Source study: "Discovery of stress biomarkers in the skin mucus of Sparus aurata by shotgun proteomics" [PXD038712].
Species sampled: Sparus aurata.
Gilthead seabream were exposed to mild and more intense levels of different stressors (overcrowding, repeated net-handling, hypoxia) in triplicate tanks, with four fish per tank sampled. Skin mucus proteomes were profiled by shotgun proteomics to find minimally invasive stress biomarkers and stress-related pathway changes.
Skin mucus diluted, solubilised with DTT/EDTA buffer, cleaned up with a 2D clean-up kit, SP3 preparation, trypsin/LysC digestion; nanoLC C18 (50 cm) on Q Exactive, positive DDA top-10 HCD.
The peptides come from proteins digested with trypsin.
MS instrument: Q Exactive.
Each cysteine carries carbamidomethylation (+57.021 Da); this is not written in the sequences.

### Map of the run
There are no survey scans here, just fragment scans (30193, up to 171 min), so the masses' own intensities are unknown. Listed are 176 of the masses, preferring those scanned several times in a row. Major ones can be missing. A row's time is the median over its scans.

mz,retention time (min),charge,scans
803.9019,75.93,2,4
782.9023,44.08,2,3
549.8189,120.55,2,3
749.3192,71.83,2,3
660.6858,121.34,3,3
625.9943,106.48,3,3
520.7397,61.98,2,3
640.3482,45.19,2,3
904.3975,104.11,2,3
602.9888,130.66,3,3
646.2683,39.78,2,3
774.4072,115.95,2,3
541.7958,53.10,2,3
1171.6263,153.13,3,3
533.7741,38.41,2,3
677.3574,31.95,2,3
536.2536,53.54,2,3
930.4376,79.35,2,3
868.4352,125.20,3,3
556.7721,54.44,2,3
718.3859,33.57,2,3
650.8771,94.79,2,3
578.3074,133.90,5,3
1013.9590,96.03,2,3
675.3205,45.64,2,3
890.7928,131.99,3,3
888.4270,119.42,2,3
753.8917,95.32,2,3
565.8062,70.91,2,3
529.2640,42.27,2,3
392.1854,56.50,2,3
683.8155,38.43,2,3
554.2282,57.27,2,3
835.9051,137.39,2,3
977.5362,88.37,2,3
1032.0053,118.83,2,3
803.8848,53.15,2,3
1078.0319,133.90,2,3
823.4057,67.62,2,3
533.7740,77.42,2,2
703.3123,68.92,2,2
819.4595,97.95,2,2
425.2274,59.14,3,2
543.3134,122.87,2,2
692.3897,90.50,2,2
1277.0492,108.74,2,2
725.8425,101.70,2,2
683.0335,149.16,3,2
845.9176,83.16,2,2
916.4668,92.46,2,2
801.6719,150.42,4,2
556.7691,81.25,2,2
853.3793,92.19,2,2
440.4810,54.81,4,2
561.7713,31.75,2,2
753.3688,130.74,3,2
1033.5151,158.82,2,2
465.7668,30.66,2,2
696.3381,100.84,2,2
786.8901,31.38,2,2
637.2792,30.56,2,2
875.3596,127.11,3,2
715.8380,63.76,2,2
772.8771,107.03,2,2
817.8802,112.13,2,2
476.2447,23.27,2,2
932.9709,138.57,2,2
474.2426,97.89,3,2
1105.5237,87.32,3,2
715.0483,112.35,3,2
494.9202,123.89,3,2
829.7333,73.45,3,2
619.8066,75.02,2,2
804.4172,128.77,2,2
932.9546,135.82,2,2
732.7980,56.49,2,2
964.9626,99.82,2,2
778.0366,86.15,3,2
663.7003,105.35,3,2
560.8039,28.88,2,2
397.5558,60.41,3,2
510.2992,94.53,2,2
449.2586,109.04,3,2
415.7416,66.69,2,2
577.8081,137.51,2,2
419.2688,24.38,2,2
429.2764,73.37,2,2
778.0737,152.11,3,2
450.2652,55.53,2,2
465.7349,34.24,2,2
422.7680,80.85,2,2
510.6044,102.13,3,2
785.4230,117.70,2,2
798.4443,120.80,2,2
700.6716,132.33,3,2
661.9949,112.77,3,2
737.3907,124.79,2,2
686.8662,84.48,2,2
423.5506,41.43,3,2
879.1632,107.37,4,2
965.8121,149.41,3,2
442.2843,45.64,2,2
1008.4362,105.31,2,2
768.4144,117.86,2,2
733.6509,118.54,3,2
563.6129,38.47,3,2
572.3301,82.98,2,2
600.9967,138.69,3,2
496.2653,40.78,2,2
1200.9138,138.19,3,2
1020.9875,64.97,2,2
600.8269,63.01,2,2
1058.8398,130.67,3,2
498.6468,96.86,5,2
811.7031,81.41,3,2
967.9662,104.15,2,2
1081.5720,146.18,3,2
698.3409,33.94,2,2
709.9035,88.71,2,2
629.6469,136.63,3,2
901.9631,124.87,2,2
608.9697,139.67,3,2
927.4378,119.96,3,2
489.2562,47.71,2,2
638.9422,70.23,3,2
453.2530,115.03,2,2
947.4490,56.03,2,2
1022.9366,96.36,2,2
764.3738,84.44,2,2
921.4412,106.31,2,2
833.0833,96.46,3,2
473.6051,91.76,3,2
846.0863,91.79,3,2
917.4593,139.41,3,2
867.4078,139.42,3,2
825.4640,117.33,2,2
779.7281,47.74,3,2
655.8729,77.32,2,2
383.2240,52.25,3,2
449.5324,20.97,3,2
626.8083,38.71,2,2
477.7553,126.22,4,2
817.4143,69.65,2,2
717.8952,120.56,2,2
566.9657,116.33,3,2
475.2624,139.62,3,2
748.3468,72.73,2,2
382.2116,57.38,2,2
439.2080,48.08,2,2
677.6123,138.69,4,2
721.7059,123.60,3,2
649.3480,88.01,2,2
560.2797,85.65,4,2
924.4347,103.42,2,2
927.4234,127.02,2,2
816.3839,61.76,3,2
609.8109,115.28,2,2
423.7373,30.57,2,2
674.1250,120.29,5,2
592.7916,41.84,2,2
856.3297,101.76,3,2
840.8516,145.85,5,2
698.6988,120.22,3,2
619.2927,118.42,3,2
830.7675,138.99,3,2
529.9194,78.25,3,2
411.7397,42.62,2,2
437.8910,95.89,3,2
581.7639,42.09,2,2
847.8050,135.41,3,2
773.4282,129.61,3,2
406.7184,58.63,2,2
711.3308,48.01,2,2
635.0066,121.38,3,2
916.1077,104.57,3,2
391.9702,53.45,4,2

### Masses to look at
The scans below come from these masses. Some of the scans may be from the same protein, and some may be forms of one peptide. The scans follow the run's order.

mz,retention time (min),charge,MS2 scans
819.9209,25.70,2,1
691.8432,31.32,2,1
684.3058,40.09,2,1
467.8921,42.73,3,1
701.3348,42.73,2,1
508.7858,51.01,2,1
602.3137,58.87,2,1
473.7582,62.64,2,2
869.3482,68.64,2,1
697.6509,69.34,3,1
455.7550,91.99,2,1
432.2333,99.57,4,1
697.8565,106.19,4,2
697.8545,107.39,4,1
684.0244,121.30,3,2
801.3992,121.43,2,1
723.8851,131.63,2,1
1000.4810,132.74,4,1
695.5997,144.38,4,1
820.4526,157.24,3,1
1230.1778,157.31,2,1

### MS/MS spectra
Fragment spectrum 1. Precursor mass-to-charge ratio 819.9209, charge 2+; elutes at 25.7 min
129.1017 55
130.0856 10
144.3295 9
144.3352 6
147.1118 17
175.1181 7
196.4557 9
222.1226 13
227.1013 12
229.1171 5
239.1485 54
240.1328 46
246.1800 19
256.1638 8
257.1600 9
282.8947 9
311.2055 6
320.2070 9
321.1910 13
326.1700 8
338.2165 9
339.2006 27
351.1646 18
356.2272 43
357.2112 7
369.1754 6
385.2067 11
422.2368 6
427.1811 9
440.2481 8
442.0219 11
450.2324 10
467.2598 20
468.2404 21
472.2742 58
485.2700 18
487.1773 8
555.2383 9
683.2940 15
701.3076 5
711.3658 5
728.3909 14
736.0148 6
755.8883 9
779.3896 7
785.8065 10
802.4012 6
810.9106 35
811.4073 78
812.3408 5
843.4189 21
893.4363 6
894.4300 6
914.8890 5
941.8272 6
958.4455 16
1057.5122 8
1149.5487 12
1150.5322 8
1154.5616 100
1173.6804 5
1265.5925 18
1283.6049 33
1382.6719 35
ID: QKVEPVDDQQPEVK, probability 99%
From: Kinectin 1 (KTN1, A0A671USY5)
Interpreted peaks: y10 (1154.5616) | precursor-NH3++ (811.4073) | y4 (472.2742) | y1-H2O (129.1017) | b2-H2O (239.1485) | b2-NH3 (240.1328) | b3 (356.2272) | precursor-H2O++ (810.9106) | y12 (1382.6719) | y11 (1283.6049) | b3-NH3 (339.2006) | b4-NH3 (468.2404) | y7 (843.4189) | b4-H2O (467.2598) | y2 (246.1800) | y11-H2O (1265.5925) | b4 (485.2700) | y1 (147.1118) | y8 (958.4455) | internal PVDDQQ (683.2940) | y6 (728.3909) | b10-H2O (1149.5487) | internal EP (227.1013) | y1-NH3 (130.0856) | b3-H2O (338.2165) | internal PVDDQ (555.2383) | y13++ (755.8883) | internal PVDD (427.1811) | b2 (257.1600) | y9 (1057.5122) | internal VEP (326.1700) | internal DDQQ (487.1773) | b10-NH3 (1150.5322) | y3-H2O (357.2112) | b7-NH3 (779.3896) | b8-H2O (893.4363) | y6-NH3 (711.3658) | internal VE (229.1171)

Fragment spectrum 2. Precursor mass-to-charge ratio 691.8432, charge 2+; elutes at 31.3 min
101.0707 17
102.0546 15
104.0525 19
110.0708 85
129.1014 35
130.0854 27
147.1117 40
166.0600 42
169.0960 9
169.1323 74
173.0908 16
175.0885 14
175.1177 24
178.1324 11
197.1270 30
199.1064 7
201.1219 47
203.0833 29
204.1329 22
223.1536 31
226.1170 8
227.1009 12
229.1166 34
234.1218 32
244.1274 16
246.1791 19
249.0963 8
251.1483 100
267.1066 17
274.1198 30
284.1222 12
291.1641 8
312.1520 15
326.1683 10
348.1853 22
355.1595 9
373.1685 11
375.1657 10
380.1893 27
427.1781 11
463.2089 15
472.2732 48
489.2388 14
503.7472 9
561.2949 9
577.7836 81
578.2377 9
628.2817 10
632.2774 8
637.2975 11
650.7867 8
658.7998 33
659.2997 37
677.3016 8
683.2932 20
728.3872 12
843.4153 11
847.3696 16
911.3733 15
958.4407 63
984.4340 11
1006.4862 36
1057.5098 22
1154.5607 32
Against scan 1, the neutral mass is about 256.16 Da lighter. Recurring here: scan 1's y1, y2, y4, y6, y7, y8, y9 and y10. Moved by the same mass: scan 1's b4 to 229.1166 (b2 here).
ID: VEPVDDQQPEVK, probability 99%
From: Kinectin 1 (KTN1, A0A671USY5)
Interpreted peaks: y10++ (577.7836) | y8 (958.4407) | y4 (472.2732) | a2 (201.1219) | y1 (147.1117) | y1-H2O (129.1014) | b2 (229.1166) | y10 (1154.5607) | y1-NH3 (130.0854) | y9 (1057.5098) | internal PVDDQQ (683.2932) | y2 (246.1791) | immonium Q (101.0707) | immonium E (102.0546) | internal PVD (312.1520) | y6 (728.3872) | internal PVDD (427.1781) | y7 (843.4153) | b3 (326.1683) | internal QPE (355.1595)
Looks chimeric with: LHETAAMAAQHSM[+15.9949]VDDGSGK, charge 3, m/z 691.31; its peaks: y2 (204.1329) | b2 (251.1483) | y3 (291.1641) | y4 (348.1853) | b3 (380.1893) | y5 (463.2089) | y6 (578.2377) | y7 (677.3016) | y9 (911.3733)

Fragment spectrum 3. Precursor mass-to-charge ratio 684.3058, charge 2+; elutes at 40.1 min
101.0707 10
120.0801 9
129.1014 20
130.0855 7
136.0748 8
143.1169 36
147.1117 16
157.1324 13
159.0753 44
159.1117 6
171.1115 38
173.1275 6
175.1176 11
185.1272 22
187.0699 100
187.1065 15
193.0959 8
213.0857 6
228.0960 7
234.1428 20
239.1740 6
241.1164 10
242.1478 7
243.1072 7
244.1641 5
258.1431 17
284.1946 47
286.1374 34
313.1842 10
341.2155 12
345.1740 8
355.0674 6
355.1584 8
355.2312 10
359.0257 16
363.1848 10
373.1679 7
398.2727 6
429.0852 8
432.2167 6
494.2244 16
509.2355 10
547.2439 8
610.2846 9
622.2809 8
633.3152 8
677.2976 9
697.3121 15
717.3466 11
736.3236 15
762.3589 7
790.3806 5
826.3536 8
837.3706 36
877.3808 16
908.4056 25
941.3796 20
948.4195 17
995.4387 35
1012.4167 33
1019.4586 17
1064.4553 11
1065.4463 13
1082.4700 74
ID: DAVSSATNQMESK, probability 99%
From: Kinectin 1 (KTN1, A0A671USY5)
Interpreted peaks: b2 (187.0699) | y10 (1082.4700) | a2 (159.0753) | internal AV (171.1115) | internal AV-CO (143.1169) | y7 (837.3706) | y9 (995.4387) | b3 (286.1374) | y8 (908.4056) | y2 (234.1428) | y1-H2O (129.1014) | a3 (258.1431) | y4 (494.2244) | y1 (147.1117) | y6 (736.3236) | internal VS (187.1065) | y10-NH3 (1065.4463) | y10-H2O (1064.4553) | immonium Q (101.0707) | y3 (363.1848) | y3-H2O (345.1740) | b4-H2O (355.1584) | y5 (622.2809) | y1-NH3 (130.0855) | internal NQ (243.1072) | b4 (373.1679) | internal VS-CO (159.1117)

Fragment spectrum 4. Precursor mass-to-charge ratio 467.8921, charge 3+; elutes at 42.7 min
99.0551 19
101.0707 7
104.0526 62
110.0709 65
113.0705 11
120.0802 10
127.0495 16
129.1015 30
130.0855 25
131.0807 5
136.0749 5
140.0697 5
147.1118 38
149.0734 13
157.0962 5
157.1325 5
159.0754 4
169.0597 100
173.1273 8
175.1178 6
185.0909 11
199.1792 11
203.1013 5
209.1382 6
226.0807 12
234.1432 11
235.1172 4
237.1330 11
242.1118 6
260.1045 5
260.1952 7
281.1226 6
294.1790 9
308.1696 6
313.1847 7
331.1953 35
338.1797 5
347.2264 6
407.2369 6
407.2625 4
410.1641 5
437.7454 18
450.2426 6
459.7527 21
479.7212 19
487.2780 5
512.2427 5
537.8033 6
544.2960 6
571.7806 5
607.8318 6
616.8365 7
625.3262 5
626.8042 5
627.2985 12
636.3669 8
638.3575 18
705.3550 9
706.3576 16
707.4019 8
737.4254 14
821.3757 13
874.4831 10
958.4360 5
ID: MQALHNDNMSLK, probability 99%
From: Kinectin 1 (KTN1, A0A671USY5)
Interpreted peaks: immonium H (110.0709) | immonium M (104.0526) | y1 (147.1118) | y1-H2O (129.1015) | y1-NH3 (130.0855) | y8++ (479.7212) | y7 (821.3757) | y11-NH3++ (627.2985) | immonium Q (101.0707) | internal QAL (313.1847) | y2 (260.1952) | internal QALH (450.2426) | y3 (347.2264) | y8 (958.4360) | y10++ (571.7806) | b2 (260.1045) | y11-H2O++ (626.8042)

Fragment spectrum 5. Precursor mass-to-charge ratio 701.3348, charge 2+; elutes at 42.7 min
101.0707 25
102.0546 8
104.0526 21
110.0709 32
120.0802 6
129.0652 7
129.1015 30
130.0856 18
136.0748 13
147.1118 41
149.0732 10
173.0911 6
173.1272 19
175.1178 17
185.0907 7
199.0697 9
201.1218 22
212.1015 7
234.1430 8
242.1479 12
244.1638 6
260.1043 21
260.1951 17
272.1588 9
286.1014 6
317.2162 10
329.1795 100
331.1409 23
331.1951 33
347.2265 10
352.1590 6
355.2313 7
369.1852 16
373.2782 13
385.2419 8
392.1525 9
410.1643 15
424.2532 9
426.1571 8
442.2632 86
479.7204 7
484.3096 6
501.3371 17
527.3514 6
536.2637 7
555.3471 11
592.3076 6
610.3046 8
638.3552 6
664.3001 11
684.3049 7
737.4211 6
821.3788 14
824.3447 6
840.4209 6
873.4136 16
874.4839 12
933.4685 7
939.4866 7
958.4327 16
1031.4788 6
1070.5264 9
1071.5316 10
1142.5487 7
The same neutral mass as scan 4, at another charge and at about the same time. Recurring here: scan 4's b2, y1, y2, y3, y7, y8 and y8++.
ID: MQALHNDNMSLK, probability 99%
From: Kinectin 1 (KTN1, A0A671USY5)
Interpreted peaks: y1 (147.1118) | immonium H (110.0709) | y1-H2O (129.1015) | immonium Q (101.0707) | b3 (331.1409) | immonium M (104.0526) | b2 (260.1043) | y1-NH3 (130.0856) | y2 (260.1951) | y8 (958.4327) | y7 (821.3788) | y3 (347.2265) | y8++ (479.7204) | y9++ (536.2637) | y10 (1142.5487) | y5 (592.3076)

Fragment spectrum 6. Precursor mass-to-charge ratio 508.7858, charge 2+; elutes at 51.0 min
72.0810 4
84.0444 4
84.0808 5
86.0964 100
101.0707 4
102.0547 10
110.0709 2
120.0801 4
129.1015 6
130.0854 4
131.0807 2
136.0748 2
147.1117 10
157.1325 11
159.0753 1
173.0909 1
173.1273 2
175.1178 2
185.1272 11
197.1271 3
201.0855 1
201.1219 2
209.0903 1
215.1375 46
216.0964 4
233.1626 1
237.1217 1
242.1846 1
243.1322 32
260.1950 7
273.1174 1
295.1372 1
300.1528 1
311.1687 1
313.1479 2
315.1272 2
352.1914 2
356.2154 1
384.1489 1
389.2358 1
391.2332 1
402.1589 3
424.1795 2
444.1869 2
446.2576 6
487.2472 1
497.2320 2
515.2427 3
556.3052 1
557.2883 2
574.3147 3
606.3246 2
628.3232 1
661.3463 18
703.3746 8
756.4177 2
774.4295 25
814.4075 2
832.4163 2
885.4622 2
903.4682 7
ID: LELSQGELK, probability 99%
From: Kinectin 1 (KTN1, A0A671USY5)
Interpreted peaks: immonium L/I (86.0964) | a2 (215.1375) | b2 (243.1322) | y7 (774.4295) | y6 (661.3463) | immonium E (102.0547) | y1 (147.1117) | y8 (903.4682) | y2 (260.1950) | y4 (446.2576) | y1-H2O (129.1015) | immonium K-NH3 (84.0808) | immonium Q (101.0707) | y1-NH3 (130.0854) | immonium E-H2O (84.0444) | internal SQ (216.0964) | y5 (574.3147) | internal SQGE (402.1589) | internal LS (201.1219) | y5-NH3 (557.2883) | y8-H2O (885.4622) | internal LS-CO (173.1273) | internal QGE (315.1272) | y7-H2O (756.4177) | internal GEL (300.1528) | y5-H2O (556.3052) | y2-H2O (242.1846) | b6 (628.3232) | internal SQG (273.1174) | y3 (389.2358) | b3 (356.2154)

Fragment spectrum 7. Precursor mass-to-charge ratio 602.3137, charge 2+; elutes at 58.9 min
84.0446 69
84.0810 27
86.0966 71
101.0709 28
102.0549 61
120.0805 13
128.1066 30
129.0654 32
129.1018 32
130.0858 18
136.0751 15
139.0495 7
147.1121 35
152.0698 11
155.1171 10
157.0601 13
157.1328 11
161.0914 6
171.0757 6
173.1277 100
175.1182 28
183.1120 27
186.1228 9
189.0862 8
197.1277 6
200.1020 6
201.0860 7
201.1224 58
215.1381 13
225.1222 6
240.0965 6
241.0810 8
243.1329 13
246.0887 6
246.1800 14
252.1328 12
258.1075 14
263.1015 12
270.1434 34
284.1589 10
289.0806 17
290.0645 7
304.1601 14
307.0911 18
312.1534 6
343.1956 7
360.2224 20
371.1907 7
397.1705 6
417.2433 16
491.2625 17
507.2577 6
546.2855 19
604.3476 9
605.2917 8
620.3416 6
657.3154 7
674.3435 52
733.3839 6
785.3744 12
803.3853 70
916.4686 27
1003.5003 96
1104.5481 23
ID: VTSLEQEIER, probability 99%
From: Kinectin 1 (KTN1, A0A671USY5)
Interpreted peaks: a2 (173.1277) | y8 (1003.5003) | immonium L/I (86.0966) | y6 (803.3853) | immonium E-H2O (84.0446) | immonium E (102.0549) | b2 (201.1224) | y5 (674.3435) | b3-H2O (270.1434) | immonium Q (101.0709) | y1 (175.1182) | b2-H2O (183.1120) | y7 (916.4686) | y9 (1104.5481) | y4 (546.2855) | y3 (417.2433) | y2 (304.1601) | internal EQ (258.1075) | internal LE (243.1329) | internal LE-CO (215.1381) | y6-H2O (785.3744) | internal TS (189.0862) | y5-NH3 (657.3154) | internal LEQ (371.1907) | internal EQ-H2O (240.0965) | internal LE-H2O (225.1222) | internal TS-H2O (171.0757) | internal TS-CO (161.0914)

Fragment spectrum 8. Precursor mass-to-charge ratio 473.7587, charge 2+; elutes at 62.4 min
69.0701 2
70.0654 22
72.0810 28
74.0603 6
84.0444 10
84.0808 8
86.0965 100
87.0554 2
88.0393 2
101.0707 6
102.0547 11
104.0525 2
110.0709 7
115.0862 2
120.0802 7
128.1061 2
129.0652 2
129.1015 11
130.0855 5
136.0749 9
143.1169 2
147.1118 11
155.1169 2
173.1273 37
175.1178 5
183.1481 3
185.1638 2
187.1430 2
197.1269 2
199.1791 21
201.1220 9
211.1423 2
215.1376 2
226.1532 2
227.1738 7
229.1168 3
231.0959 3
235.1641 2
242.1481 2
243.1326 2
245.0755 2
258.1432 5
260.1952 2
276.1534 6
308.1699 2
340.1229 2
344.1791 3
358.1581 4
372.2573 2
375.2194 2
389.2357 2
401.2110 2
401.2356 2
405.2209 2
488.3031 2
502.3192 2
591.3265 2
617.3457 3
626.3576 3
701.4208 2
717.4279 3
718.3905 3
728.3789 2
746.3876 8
ID: TVEDLLEK, probability 99%
From: Kinectin 1 (KTN1, A0A671USY5)
Interpreted peaks: immonium L/I (86.0965) | a2 (173.1273) | immonium V (72.0810) | internal LL-CO (199.1791) | y1 (147.1118) | immonium E (102.0547) | y1-H2O (129.1015) | immonium E-H2O (84.0444) | b2 (201.1220) | immonium K-NH3 (84.0808) | y6 (746.3876) | internal LL (227.1738) | a1 (74.0603) | y2 (276.1534) | y1-NH3 (130.0855) | y2-H2O (258.1432) | internal EDL (358.1581) | internal VE (229.1168) | y5 (617.3457) | internal ED (245.0755) | y6-H2O (728.3789) | internal LE-CO (215.1376) | y3 (389.2357) | y4 (502.3192) | internal LE (243.1326) | immonium D (88.0393)

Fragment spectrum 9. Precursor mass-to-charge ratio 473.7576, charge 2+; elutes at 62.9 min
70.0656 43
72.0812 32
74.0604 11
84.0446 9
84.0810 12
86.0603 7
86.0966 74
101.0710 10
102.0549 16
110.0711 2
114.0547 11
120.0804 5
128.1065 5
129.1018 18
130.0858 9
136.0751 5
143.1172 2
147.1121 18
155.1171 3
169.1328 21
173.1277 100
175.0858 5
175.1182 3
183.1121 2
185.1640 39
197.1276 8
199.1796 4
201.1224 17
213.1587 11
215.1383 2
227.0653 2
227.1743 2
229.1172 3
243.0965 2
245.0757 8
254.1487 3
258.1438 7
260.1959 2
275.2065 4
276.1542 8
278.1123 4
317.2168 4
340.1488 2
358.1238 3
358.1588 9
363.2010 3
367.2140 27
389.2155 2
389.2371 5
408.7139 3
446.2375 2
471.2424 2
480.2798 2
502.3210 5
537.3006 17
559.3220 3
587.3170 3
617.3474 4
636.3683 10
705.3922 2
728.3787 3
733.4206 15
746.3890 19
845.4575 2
The same precursor as scan 8 and at about the same time. Shared peaks include that scan's b2, y1, y2, y3, y4, y5 and y6.
ID: TVEDLLEK, probability 99%
From: Kinectin 1 (KTN1, A0A671USY5)
Interpreted peaks: a2 (173.1277) | immonium L/I (86.0966) | immonium V (72.0812) | y6 (746.3890) | y1 (147.1121) | y1-H2O (129.1018) | b2 (201.1224) | immonium E (102.0549) | immonium K-NH3 (84.0810) | a1 (74.0604) | y1-NH3 (130.0858) | immonium E-H2O (84.0446) | internal EDL (358.1588) | internal ED (245.0757) | y2 (276.1542) | y2-H2O (258.1438) | y4 (502.3210) | y3 (389.2371) | y5 (617.3474) | internal LL-CO (199.1796) | y6-H2O (728.3787) | internal VE (229.1172) | internal EDLL (471.2424) | b2-H2O (183.1121) | internal LL (227.1743) | internal EDL-H2O (340.1488) | y7 (845.4575) | internal ED-H2O (227.0653)
Looks chimeric with: LVPVGYGIK, charge 2, m/z 473.29; its peaks: b2 (213.1587) | y2 (260.1959) | y3 (317.2168) | y4 (480.2798) | y5 (537.3006) | y6 (636.3683) | y7 (733.4206)

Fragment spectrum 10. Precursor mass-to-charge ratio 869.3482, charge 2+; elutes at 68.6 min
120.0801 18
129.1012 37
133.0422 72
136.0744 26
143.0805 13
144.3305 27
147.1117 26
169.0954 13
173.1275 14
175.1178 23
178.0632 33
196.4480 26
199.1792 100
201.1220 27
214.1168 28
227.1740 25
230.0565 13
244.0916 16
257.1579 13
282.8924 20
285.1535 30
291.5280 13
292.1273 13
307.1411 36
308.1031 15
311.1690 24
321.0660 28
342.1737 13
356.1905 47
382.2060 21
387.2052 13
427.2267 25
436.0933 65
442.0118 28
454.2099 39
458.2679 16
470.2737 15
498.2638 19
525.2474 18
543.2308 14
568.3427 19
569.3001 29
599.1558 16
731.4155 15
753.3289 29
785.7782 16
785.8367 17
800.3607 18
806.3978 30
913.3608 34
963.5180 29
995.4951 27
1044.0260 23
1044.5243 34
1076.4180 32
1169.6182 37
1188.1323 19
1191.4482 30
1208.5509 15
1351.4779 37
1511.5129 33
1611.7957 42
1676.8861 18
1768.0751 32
ID: LICCDYCNNAFCK, probability 99%
From: DNA helicase (ATRX, A0A671WTN9)
Interpreted peaks: a2 (199.1792) | immonium C(cam) (133.0422) | internal CCD (436.0933) | y3 (454.2099) | y10 (1351.4779) | y1-H2O (129.1012) | y2 (307.1411) | y7 (913.3608) | y11 (1511.5129) | y8 (1076.4180) | y9 (1191.4482) | y6 (753.3289) | immonium Y (136.0744) | y1 (147.1117) | b2 (227.1740) | y4 (525.2474) | immonium F (120.0801) | internal CCDY (599.1558) | b3 (387.2052)

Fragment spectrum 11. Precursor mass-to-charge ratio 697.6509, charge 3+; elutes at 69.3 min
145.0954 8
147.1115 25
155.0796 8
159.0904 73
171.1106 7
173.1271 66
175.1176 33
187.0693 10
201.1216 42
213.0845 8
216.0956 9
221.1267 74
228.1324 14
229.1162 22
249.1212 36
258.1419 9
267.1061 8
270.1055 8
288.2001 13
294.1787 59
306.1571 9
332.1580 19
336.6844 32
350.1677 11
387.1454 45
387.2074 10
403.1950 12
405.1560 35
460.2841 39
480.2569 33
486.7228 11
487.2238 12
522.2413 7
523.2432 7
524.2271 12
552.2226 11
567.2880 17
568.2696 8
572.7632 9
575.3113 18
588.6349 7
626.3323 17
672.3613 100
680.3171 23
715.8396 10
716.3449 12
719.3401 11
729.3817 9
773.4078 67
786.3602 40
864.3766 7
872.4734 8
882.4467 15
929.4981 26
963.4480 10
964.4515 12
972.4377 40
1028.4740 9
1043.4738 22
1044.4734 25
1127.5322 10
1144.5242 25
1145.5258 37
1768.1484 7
ID: SIEGTADDDEEGVTPDTAIR, probability 90%
From: PDS5 cohesin associated factor A (PDS5A, A0A671TFZ7)
Interpreted peaks: y6 (672.3613) | y7 (773.4078) | a2 (173.1271) | b2 (201.1216) | y4 (460.2841) | y1 (175.1176) | y6++ (336.6844) | y9 (929.4981) | y5 (575.3113) | y2 (288.2001) | y7++ (387.2074) | internal GVT (258.1419) | y8 (872.4734)
Looks chimeric with: TFTAWCNSHLR, charge 2, m/z 696.83; its peaks: b2 (249.1212) | b3 (350.1677) | y5 (626.3323) | y6 (786.3602) | y7 (972.4377) | y8 (1043.4738) | y9 (1144.5242)

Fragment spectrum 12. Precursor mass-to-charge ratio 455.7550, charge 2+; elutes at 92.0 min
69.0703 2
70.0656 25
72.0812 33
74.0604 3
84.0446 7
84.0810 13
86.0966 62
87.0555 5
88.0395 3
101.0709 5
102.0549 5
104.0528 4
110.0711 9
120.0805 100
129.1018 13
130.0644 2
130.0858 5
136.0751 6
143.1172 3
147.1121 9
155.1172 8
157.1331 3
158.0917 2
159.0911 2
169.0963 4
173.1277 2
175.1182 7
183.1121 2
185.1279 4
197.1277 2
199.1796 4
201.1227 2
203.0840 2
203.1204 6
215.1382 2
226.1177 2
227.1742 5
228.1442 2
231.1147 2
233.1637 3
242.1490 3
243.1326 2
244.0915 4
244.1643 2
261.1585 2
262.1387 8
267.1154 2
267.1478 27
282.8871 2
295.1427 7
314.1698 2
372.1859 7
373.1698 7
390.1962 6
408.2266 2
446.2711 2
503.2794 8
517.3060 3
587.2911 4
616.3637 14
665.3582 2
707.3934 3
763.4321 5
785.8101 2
ID: FFLIQDK, probability 99%
From: PDS5 cohesin associated factor A (PDS5A, A0A671TFZ7)
Interpreted peaks: immonium F (120.0805) | immonium L/I (86.0966) | a2 (267.1478) | y5 (616.3637) | immonium K-NH3 (84.0810) | y1-H2O (129.1018) | y1 (147.1121) | y2 (262.1387) | y4 (503.2794) | b2 (295.1427) | y3-H2O (372.1859) | immonium Q-NH3 (84.0446) | y3-NH3 (373.1698) | y3 (390.1962) | immonium Q (101.0709) | y1-NH3 (130.0858) | y6 (763.4321) | internal LI (227.1742) | internal LI-CO (199.1796) | internal QD (244.0915) | internal FL-CO (233.1637) | internal IQ (242.1490) | immonium D (88.0395) | internal FL (261.1585) | b3 (408.2266)

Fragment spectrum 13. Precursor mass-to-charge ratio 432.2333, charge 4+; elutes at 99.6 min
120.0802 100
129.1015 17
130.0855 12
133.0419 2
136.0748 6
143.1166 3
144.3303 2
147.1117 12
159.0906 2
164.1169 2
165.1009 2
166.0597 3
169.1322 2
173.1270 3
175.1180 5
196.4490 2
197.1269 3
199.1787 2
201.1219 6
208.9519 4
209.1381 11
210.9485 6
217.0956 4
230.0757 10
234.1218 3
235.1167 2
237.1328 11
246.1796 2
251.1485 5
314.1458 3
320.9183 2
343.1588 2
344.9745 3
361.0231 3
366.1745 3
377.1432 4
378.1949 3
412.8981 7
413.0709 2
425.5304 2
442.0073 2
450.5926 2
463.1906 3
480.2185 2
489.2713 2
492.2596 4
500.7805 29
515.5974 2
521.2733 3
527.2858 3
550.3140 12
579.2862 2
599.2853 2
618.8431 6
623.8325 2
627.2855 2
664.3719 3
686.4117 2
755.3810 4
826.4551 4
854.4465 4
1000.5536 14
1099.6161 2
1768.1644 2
ID: FNDIHVPVRLECVK, probability 90%
From: PDS5 cohesin associated factor A (PDS5A, A0A671TFZ7)
Interpreted peaks: immonium F (120.0802) | y8++ (500.7805) | y1-H2O (129.1015) | y8 (1000.5536) | y9++ (550.3140) | y1 (147.1117) | y1-NH3 (130.0855) | internal HV (237.1328) | internal HV-CO (209.1381) | internal ND (230.0757) | y10+++ (412.8981) | y10++ (618.8431) | internal IH (251.1485) | b3 (377.1432) | internal PVRLEC (755.3810) | b5++ (314.1458) | internal DIH (366.1745) | internal VP (197.1269) | a2 (234.1218) | internal NDIH (480.2185) | internal VP-CO (169.1322) | y2 (246.1796) | y11+++ (450.5926) | a5 (599.2853) | internal NDI (343.1588) | y9 (1099.6161) | b5 (627.2855) | immonium C(cam) (133.0419)

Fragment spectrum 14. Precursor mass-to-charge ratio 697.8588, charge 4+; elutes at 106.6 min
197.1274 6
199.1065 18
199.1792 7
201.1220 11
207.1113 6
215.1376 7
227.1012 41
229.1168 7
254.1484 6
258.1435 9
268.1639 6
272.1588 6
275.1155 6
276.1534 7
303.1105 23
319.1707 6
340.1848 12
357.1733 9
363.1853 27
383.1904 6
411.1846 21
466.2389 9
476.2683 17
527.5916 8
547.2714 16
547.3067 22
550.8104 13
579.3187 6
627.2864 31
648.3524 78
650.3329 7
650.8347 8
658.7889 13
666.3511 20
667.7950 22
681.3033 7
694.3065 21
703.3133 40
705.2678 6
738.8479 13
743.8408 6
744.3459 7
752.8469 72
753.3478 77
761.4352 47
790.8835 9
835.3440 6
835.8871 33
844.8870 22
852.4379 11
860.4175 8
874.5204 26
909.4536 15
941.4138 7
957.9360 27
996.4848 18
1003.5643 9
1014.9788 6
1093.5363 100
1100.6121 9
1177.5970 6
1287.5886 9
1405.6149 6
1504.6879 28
ID: VEQMHQQQSHTAVPSPELLTALSEK, probability 90%
From: Kinectin 1 (KTN1, A0A671USY5)
Interpreted peaks: y6 (648.3524) | b13++ 13C (753.3478) | b13++ (752.8469) | y7 (761.4352) | internal PE (227.1012) | b12++ (703.3133) | b15-H2O++ (835.8871) | b13 (1504.6879) | y3 (363.1853) | b17++ (957.9360) | y8 (874.5204) | b11++ (667.7950) | b15++ (844.8870) | y5 (547.3067) | internal PSPE (411.1846) | b12-H2O++ (694.3065) | internal PE-CO (199.1065) | y4 (476.2683) | b11-H2O++ (658.7889) | y10++ (550.8104) | internal PEL (340.1848) | a2 (201.1220) | y10 (1100.6121) | b3 (357.1733) | y9 (1003.5643) | y2-H2O (258.1435) | y2 (276.1534) | b13-H2O++ 13C (744.3459) | b2 (229.1168) | internal LT (215.1376) | internal VP (197.1274) | b13-H2O++ (743.8408) | internal TAV (272.1588) | b12 (1405.6149) | internal TAV-H2O (254.1484) | internal AVP (268.1639)

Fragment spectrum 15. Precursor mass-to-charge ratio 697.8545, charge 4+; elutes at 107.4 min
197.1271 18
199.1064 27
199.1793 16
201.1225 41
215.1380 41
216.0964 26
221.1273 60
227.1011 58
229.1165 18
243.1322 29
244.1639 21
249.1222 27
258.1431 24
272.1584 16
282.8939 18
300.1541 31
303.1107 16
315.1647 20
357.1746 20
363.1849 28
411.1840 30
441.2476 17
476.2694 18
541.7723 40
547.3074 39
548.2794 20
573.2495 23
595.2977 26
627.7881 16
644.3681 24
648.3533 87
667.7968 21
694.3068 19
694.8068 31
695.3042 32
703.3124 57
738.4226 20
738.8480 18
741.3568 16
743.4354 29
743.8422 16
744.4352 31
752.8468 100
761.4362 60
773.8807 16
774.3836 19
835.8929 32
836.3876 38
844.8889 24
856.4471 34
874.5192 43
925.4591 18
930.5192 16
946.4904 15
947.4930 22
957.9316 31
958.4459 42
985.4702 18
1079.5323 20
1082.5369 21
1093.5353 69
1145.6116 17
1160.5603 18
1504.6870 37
The same precursor as scan 14. Shared peaks include scan 14's b15++, b17++, y3, y4, y5, y6, y7 and y8.
ID: VEQMHQQQSHTAVPSPELLTALSEK, probability 99%
From: Kinectin 1 (KTN1, A0A671USY5)
Interpreted peaks: b13++ (752.8468) | y6 (648.3533) | y7 (761.4362) | internal PE (227.1011) | b12++ (703.3124) | y8 (874.5192) | internal LT (215.1380) | a2 (201.1225) | y5 (547.3074) | b13 (1504.6870) | b12-NH3++ 13C (695.3042) | b12-NH3++ (694.8068) | b17++ (957.9316) | internal PSPE (411.1840) | internal EL (243.1322) | y3 (363.1849) | internal PE-CO (199.1064) | internal QS (216.0964) | y2-H2O (258.1431) | b15++ (844.8889) | b11++ (667.7968) | b3 (357.1746) | b12-H2O++ (694.3068) | b2 (229.1165) | internal VP (197.1271) | y4 (476.2694) | internal TAV (272.1584) | b13-H2O++ (743.8422)

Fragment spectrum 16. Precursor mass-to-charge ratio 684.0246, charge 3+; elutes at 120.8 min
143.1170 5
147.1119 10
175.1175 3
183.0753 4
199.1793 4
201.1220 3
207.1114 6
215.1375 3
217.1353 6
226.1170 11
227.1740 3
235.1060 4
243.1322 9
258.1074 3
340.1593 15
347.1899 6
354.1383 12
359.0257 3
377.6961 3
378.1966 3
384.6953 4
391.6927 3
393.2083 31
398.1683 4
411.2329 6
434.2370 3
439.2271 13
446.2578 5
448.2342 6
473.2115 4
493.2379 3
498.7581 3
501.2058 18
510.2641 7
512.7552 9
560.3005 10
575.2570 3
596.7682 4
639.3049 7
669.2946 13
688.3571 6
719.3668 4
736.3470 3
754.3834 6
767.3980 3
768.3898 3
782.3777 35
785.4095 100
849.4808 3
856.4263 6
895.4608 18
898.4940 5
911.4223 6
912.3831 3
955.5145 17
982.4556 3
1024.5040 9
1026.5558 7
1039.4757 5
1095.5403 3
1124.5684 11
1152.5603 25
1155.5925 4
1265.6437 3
ID: SEHFPALLEAGLPQNVAEK, probability 99%
From: Synaptotagmin binding, cytoplasmic RNA interacting protein (SYNCRIP, A0A671U0E9)
Interpreted peaks: y7 (785.4095) | b7 (782.3777) | y7++ (393.2083) | b11 (1152.5603) | b4 (501.2058) | b8 (895.4608) | y9 (955.5145) | internal PQN (340.1593) | b8-H2O++ (439.2271) | b6 (669.2946) | b3 (354.1383) | a11 (1124.5684) | internal PQ (226.1170) | y1 (147.1119) | y5 (560.3005) | b9 (1024.5040) | b9++ (512.7552) | internal LE (243.1322) | y10 (1026.5558) | internal PQNVAE (639.3049) | internal PQNVA (510.2641) | b8++ (448.2342) | y6 (688.3571) | y3 (347.1899) | a7 (754.3834) | y8 (898.4940) | y4 (446.2578) | internal LL-CO (199.1793) | y11 (1155.5925) | a4 (473.2115) | y7-NH3++ (384.6953) | internal LE-CO (215.1375) | b7++ (391.6927) | internal LL (227.1740) | y7-H2O (767.3980) | internal EAG (258.1074) | b10 (1095.5403) | y7-NH3 (768.3898) | b12 (1265.6437)

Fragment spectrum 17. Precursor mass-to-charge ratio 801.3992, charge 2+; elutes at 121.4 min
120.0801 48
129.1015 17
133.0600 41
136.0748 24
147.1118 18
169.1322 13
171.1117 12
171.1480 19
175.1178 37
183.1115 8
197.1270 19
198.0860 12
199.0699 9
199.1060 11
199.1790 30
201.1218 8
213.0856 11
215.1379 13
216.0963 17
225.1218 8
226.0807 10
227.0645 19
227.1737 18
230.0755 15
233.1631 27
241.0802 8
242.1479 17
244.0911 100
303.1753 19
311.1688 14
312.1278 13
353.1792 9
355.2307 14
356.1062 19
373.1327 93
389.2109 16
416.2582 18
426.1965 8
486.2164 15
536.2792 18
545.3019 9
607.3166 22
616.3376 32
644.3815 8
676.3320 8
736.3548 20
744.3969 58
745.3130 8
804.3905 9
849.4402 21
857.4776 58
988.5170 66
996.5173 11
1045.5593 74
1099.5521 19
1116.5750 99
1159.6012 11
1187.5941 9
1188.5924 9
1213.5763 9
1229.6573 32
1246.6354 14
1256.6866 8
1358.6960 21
ID: DQEIQMLQAELGAR, probability 99%
From: Kinectin 1 (KTN1, A0A671USY5)
Interpreted peaks: b2 (244.0911) | y10 (1116.5750) | b3 (373.1327) | y9 (988.5170) | y7 (744.3969) | y8 (857.4776) | y1 (175.1178) | y6 (616.3376) | y11 (1229.6573) | y12 (1358.6960) | y10-NH3 (1099.5521) | b3-NH3 (356.1062) | b2-NH3 (227.0645) | y3 (303.1753) | y4 (416.2582) | internal IQ (242.1479) | a2 (216.0963) | b4 (486.2164) | internal LG (171.1117) | b2-H2O (226.0807) | y5 (545.3019) | b6 (745.3130)
Looks chimeric with: LLQSNPVLEAFGNAK, charge 2, m/z 800.94; its peaks: y1 (147.1118) | b2 (227.1737) | b3 (355.2307) | y4 (389.2109) | y5 (536.2792) | y6 (607.3166) | y7 (736.3548) | y8 (849.4402) | y10 (1045.5593) | y11 (1159.6012) | y12 (1246.6354)

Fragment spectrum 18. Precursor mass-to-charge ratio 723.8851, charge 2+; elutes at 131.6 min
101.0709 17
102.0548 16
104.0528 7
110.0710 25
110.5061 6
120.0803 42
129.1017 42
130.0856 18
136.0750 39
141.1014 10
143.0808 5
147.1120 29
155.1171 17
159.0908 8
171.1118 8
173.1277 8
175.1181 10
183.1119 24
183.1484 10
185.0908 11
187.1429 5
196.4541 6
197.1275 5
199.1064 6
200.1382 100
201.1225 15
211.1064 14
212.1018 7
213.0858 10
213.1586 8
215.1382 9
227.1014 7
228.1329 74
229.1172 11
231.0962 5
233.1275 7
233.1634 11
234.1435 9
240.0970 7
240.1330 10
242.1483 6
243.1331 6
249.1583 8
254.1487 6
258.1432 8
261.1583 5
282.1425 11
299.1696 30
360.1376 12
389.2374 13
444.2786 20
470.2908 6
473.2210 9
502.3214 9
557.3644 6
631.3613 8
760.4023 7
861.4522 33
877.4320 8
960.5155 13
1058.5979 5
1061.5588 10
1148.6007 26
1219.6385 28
ID: NLASTVTEEILEK, probability 99%
From: a variant or close relative of Synaptotagmin binding, cytoplasmic RNA interacting protein (SYNCRIP, A0A671U0E9)
Interpreted peaks: a2 (200.1382) | b2 (228.1329) | y1-H2O (129.1017) | y7 (861.4522) | b3 (299.1696) | y1 (147.1120) | y11 (1219.6385) | y10 (1148.6007) | internal TV-H2O (183.1119) | y1-NH3 (130.0856) | immonium E (102.0548) | internal TV (201.1225) | b2-NH3 (211.1064) | y3 (389.2374) | y8 (960.5155) | internal TEE (360.1376) | b3-NH3 (282.1425) | internal TE-H2O (213.0858) | y9 (1061.5588) | y4 (502.3214) | internal EI-CO (215.1382) | internal TEEI (473.2210) | y2-H2O (258.1432) | internal TV-CO (173.1277) | y5 (631.3613) | y6 (760.4023) | internal EI (243.1331) | internal TE (231.0962)

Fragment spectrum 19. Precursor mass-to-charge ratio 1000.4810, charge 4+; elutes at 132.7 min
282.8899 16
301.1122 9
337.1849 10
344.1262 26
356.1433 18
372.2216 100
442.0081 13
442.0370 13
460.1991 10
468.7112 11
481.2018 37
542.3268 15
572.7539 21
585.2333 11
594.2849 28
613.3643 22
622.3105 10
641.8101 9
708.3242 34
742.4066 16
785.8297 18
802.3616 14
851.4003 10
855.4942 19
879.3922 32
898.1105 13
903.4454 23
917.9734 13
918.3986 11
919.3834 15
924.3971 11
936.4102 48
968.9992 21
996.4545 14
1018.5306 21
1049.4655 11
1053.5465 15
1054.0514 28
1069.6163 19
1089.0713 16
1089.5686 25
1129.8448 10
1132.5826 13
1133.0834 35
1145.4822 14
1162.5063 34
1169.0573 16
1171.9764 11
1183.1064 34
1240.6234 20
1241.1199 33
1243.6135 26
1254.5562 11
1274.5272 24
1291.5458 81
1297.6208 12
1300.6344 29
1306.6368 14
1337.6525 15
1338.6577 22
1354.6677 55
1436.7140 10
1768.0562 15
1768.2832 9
ID: [+42.0106]-ATEHINGNGPEEPMDTSAAVTHSEHFQTLLEAGLPQK, probability 99%
From: a variant or close relative of Synaptotagmin binding, cytoplasmic RNA interacting protein (SYNCRIP, A0A671U0E9)
Interpreted peaks: y3 (372.2216) | b12 (1291.5458) | y25++ (1354.6677) | b9 (936.4102) | b4 (481.2018) | y22++ (1183.1064) | b6 (708.3242) | b11 (1162.5063) | y23++ 13C (1241.1199) | b8 (879.3922) | b5 (594.2849) | y19++ 13C (1054.0514) | internal PMD (344.1262) | y20++ 13C (1089.5686) | b12-NH3 (1274.5272) | y25+++ (903.4454) | y6 (613.3643) | b11-H2O++ (572.7539) | y23++ (1240.6234) | y8 (855.4942) | y10 (1069.6163) | internal PEE (356.1433) | y20++ (1089.0713) | y7 (742.4066) | y5 (542.3268) | b9-NH3 (919.3834) | y19++ (1053.5465) | b11-NH3 (1145.4822) | y16++ (917.9734) | y21++ (1132.5826) | y24-NH3++ (1297.6208) | b9++ (468.7112) | b9-H2O (918.3986) | b9-NH3++ (460.1991) | a8 (851.4003)

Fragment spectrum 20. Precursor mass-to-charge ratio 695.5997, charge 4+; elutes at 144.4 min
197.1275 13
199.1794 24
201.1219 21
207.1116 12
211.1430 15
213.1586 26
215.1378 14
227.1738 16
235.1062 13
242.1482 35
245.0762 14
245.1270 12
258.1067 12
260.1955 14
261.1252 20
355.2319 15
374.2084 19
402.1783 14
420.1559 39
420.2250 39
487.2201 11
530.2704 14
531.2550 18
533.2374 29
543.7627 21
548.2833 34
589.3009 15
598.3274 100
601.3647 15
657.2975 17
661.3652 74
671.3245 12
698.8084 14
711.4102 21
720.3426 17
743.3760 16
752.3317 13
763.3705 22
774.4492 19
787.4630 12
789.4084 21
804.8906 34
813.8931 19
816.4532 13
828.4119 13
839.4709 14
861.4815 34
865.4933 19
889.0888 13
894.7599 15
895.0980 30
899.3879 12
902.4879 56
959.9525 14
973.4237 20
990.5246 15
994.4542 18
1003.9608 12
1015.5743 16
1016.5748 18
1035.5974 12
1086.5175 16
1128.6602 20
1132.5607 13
ID: VLSFTHPTAFHSAETYESLLQCLK, probability 90%
From: PDS5 cohesin associated factor A (PDS5A, A0A671TFZ7)
Interpreted peaks: y5 (661.3652) | y3 (420.2250) | y4 (548.2833) | b15-H2O++ (804.8906) | y7 (861.4815) | b2 (213.1586) | b14++ (763.3705) | b15++ (813.8931) | y6 (774.4492) | b18-H2O++ (994.4542) | y4-NH3 (531.2550) | y8 (990.5246) | internal LLQ (355.2319) | y2 (260.1955) | y4-H2O (530.2704) | internal LQC (402.1783) | b17++ (959.9525)

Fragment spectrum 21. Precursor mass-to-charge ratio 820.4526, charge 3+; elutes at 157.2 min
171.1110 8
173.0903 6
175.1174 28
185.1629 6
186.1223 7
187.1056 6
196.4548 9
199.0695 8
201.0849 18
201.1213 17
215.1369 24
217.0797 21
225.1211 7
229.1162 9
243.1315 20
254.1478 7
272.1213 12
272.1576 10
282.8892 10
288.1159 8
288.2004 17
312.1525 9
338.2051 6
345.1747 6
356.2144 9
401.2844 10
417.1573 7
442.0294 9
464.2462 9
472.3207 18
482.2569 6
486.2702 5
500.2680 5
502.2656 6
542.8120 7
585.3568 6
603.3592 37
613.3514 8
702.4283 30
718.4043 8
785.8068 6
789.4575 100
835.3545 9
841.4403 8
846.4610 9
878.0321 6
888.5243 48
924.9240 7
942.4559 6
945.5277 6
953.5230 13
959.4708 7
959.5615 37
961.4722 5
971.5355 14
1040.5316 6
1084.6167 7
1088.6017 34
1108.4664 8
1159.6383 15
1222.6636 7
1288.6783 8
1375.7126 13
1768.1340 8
ID: ELLSGLSSLALSEAEAVSVMALLR, probability 99%
From: Kinectin 1 (KTN1, A0A671USY5)
Interpreted peaks: y7 (789.4575) | y8 (888.5243) | y9 (959.5615) | y5 (603.3592) | y10 (1088.6017) | y6 (702.4283) | y1 (175.1174) | a2 (215.1369) | internal SE (217.0797) | b2 (243.1315) | y4 (472.3207) | internal EA (201.0849) | y2 (288.2004) | internal LS (201.1213) | y11 (1159.6383) | b10 (971.5355) | y13 (1375.7126) | b10-H2O (953.5230) | internal AEA (272.1213) | y3 (401.2844) | internal SLA (272.1576) | b3 (356.2144) | internal SE-H2O (199.0695) | y12 (1288.6783) | internal SEA (288.1159) | b6 (613.3514) | internal GL (171.1110) | internal SLA-H2O (254.1478) | b11 (1084.6167) | internal SEAE (417.1573) | b2-H2O (225.1211) | a6 (585.3568) | b3-H2O (338.2051) | internal VS (187.1056) | b5-H2O (482.2569) | internal EA-CO (173.0903) | internal SGLS (345.1747) | b5 (500.2680)

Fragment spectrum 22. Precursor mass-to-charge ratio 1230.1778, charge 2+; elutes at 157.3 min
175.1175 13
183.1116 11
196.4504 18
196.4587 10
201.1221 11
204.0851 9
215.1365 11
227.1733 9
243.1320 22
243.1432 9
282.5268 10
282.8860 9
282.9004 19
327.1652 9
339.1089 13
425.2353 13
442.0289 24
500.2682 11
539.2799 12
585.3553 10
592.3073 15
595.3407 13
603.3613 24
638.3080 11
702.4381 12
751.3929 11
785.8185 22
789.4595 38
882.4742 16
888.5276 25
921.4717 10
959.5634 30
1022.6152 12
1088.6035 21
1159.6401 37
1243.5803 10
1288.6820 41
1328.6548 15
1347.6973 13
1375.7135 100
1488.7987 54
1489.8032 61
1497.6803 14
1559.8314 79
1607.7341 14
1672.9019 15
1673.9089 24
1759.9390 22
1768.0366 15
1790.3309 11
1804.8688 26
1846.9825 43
The same neutral mass as scan 21, at another charge and at about the same time. The peaks in common include scan 21's y5, y7, y8, y9, y10, y11, y12 and y13.
ID: ELLSGLSSLALSEAEAVSVMALLR, probability 99%
From: Kinectin 1 (KTN1, A0A671USY5)
Interpreted peaks: y13 (1375.7135) | y15 (1559.8314) | y14 13C (1489.8032) | y14 (1488.7987) | y18 (1846.9825) | y12 (1288.6820) | y7 (789.4595) | y11 (1159.6401) | y9 (959.5634) | y8 (888.5276) | y5 (603.3613) | b2 (243.1320) | y17 (1759.9390) | y10 (1088.6035) | y1 (175.1175) | b6-H2O (595.3407) | b4-H2O (425.2353) | b5 (500.2682) | a2 (215.1365) | internal LS (201.1221) | internal LS-H2O (183.1116) | internal LL (227.1733)

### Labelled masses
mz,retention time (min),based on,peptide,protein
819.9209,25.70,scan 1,QKVEPVDDQQPEVK,KTN1
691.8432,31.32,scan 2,VEPVDDQQPEVK,KTN1
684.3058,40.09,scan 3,DAVSSATNQMESK,KTN1
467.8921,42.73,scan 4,MQALHNDNMSLK,KTN1
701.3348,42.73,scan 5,MQALHNDNMSLK,KTN1
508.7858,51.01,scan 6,LELSQGELK,KTN1
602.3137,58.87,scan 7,VTSLEQEIER,KTN1
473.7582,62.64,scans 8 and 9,TVEDLLEK,KTN1
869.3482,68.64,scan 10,LICCDYCNNAFCK,ATRX
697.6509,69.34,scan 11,SIEGTADDDEEGVTPDTAIR,PDS5A
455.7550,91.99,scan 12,FFLIQDK,PDS5A
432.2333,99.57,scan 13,FNDIHVPVRLECVK,PDS5A
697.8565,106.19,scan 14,VEQMHQQQSHTAVPSPELLTALSEK,KTN1
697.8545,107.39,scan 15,VEQMHQQQSHTAVPSPELLTALSEK,KTN1
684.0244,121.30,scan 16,SEHFPALLEAGLPQNVAEK,SYNCRIP
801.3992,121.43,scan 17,DQEIQMLQAELGAR,KTN1
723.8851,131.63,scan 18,NLASTVTEEILEK,a variant or close relative of SYNCRIP
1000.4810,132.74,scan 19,[+42.0106]-ATEHINGNGPEEPMDTSAAVTHSEHFQTLLEAGLPQK,a variant or close relative of SYNCRIP
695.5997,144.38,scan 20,VLSFTHPTAFHSAETYESLLQCLK,PDS5A
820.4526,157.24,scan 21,ELLSGLSSLALSEAEAVSVMALLR,KTN1
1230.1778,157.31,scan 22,ELLSGLSSLALSEAEAVSVMALLR,KTN1

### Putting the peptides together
- Scans 1, 2, 3, 4, 5, 6, 7, 8, 9, 14, 15, 17, 21 and 22: 10 peptides of Kinectin 1 (KTN1, A0A671USY5). These scans cover residues 225-238, 330-353, 471-483, 690-701, 737-744, 866-879, 887-911, 1048-1056 and 1062-1071 of its 1242 residues.
- Scans 11, 12, 13 and 20: 4 peptides of PDS5 cohesin associated factor A (PDS5A, A0A671TFZ7). These scans cover residues 324-337, 630-649, 657-680 and 1099-1105 of its 1367 residues.
- Scans 16, 18 and 19: 3 peptides of Synaptotagmin binding, cytoplasmic RNA interacting protein (SYNCRIP, A0A671U0E9) or of its close relatives.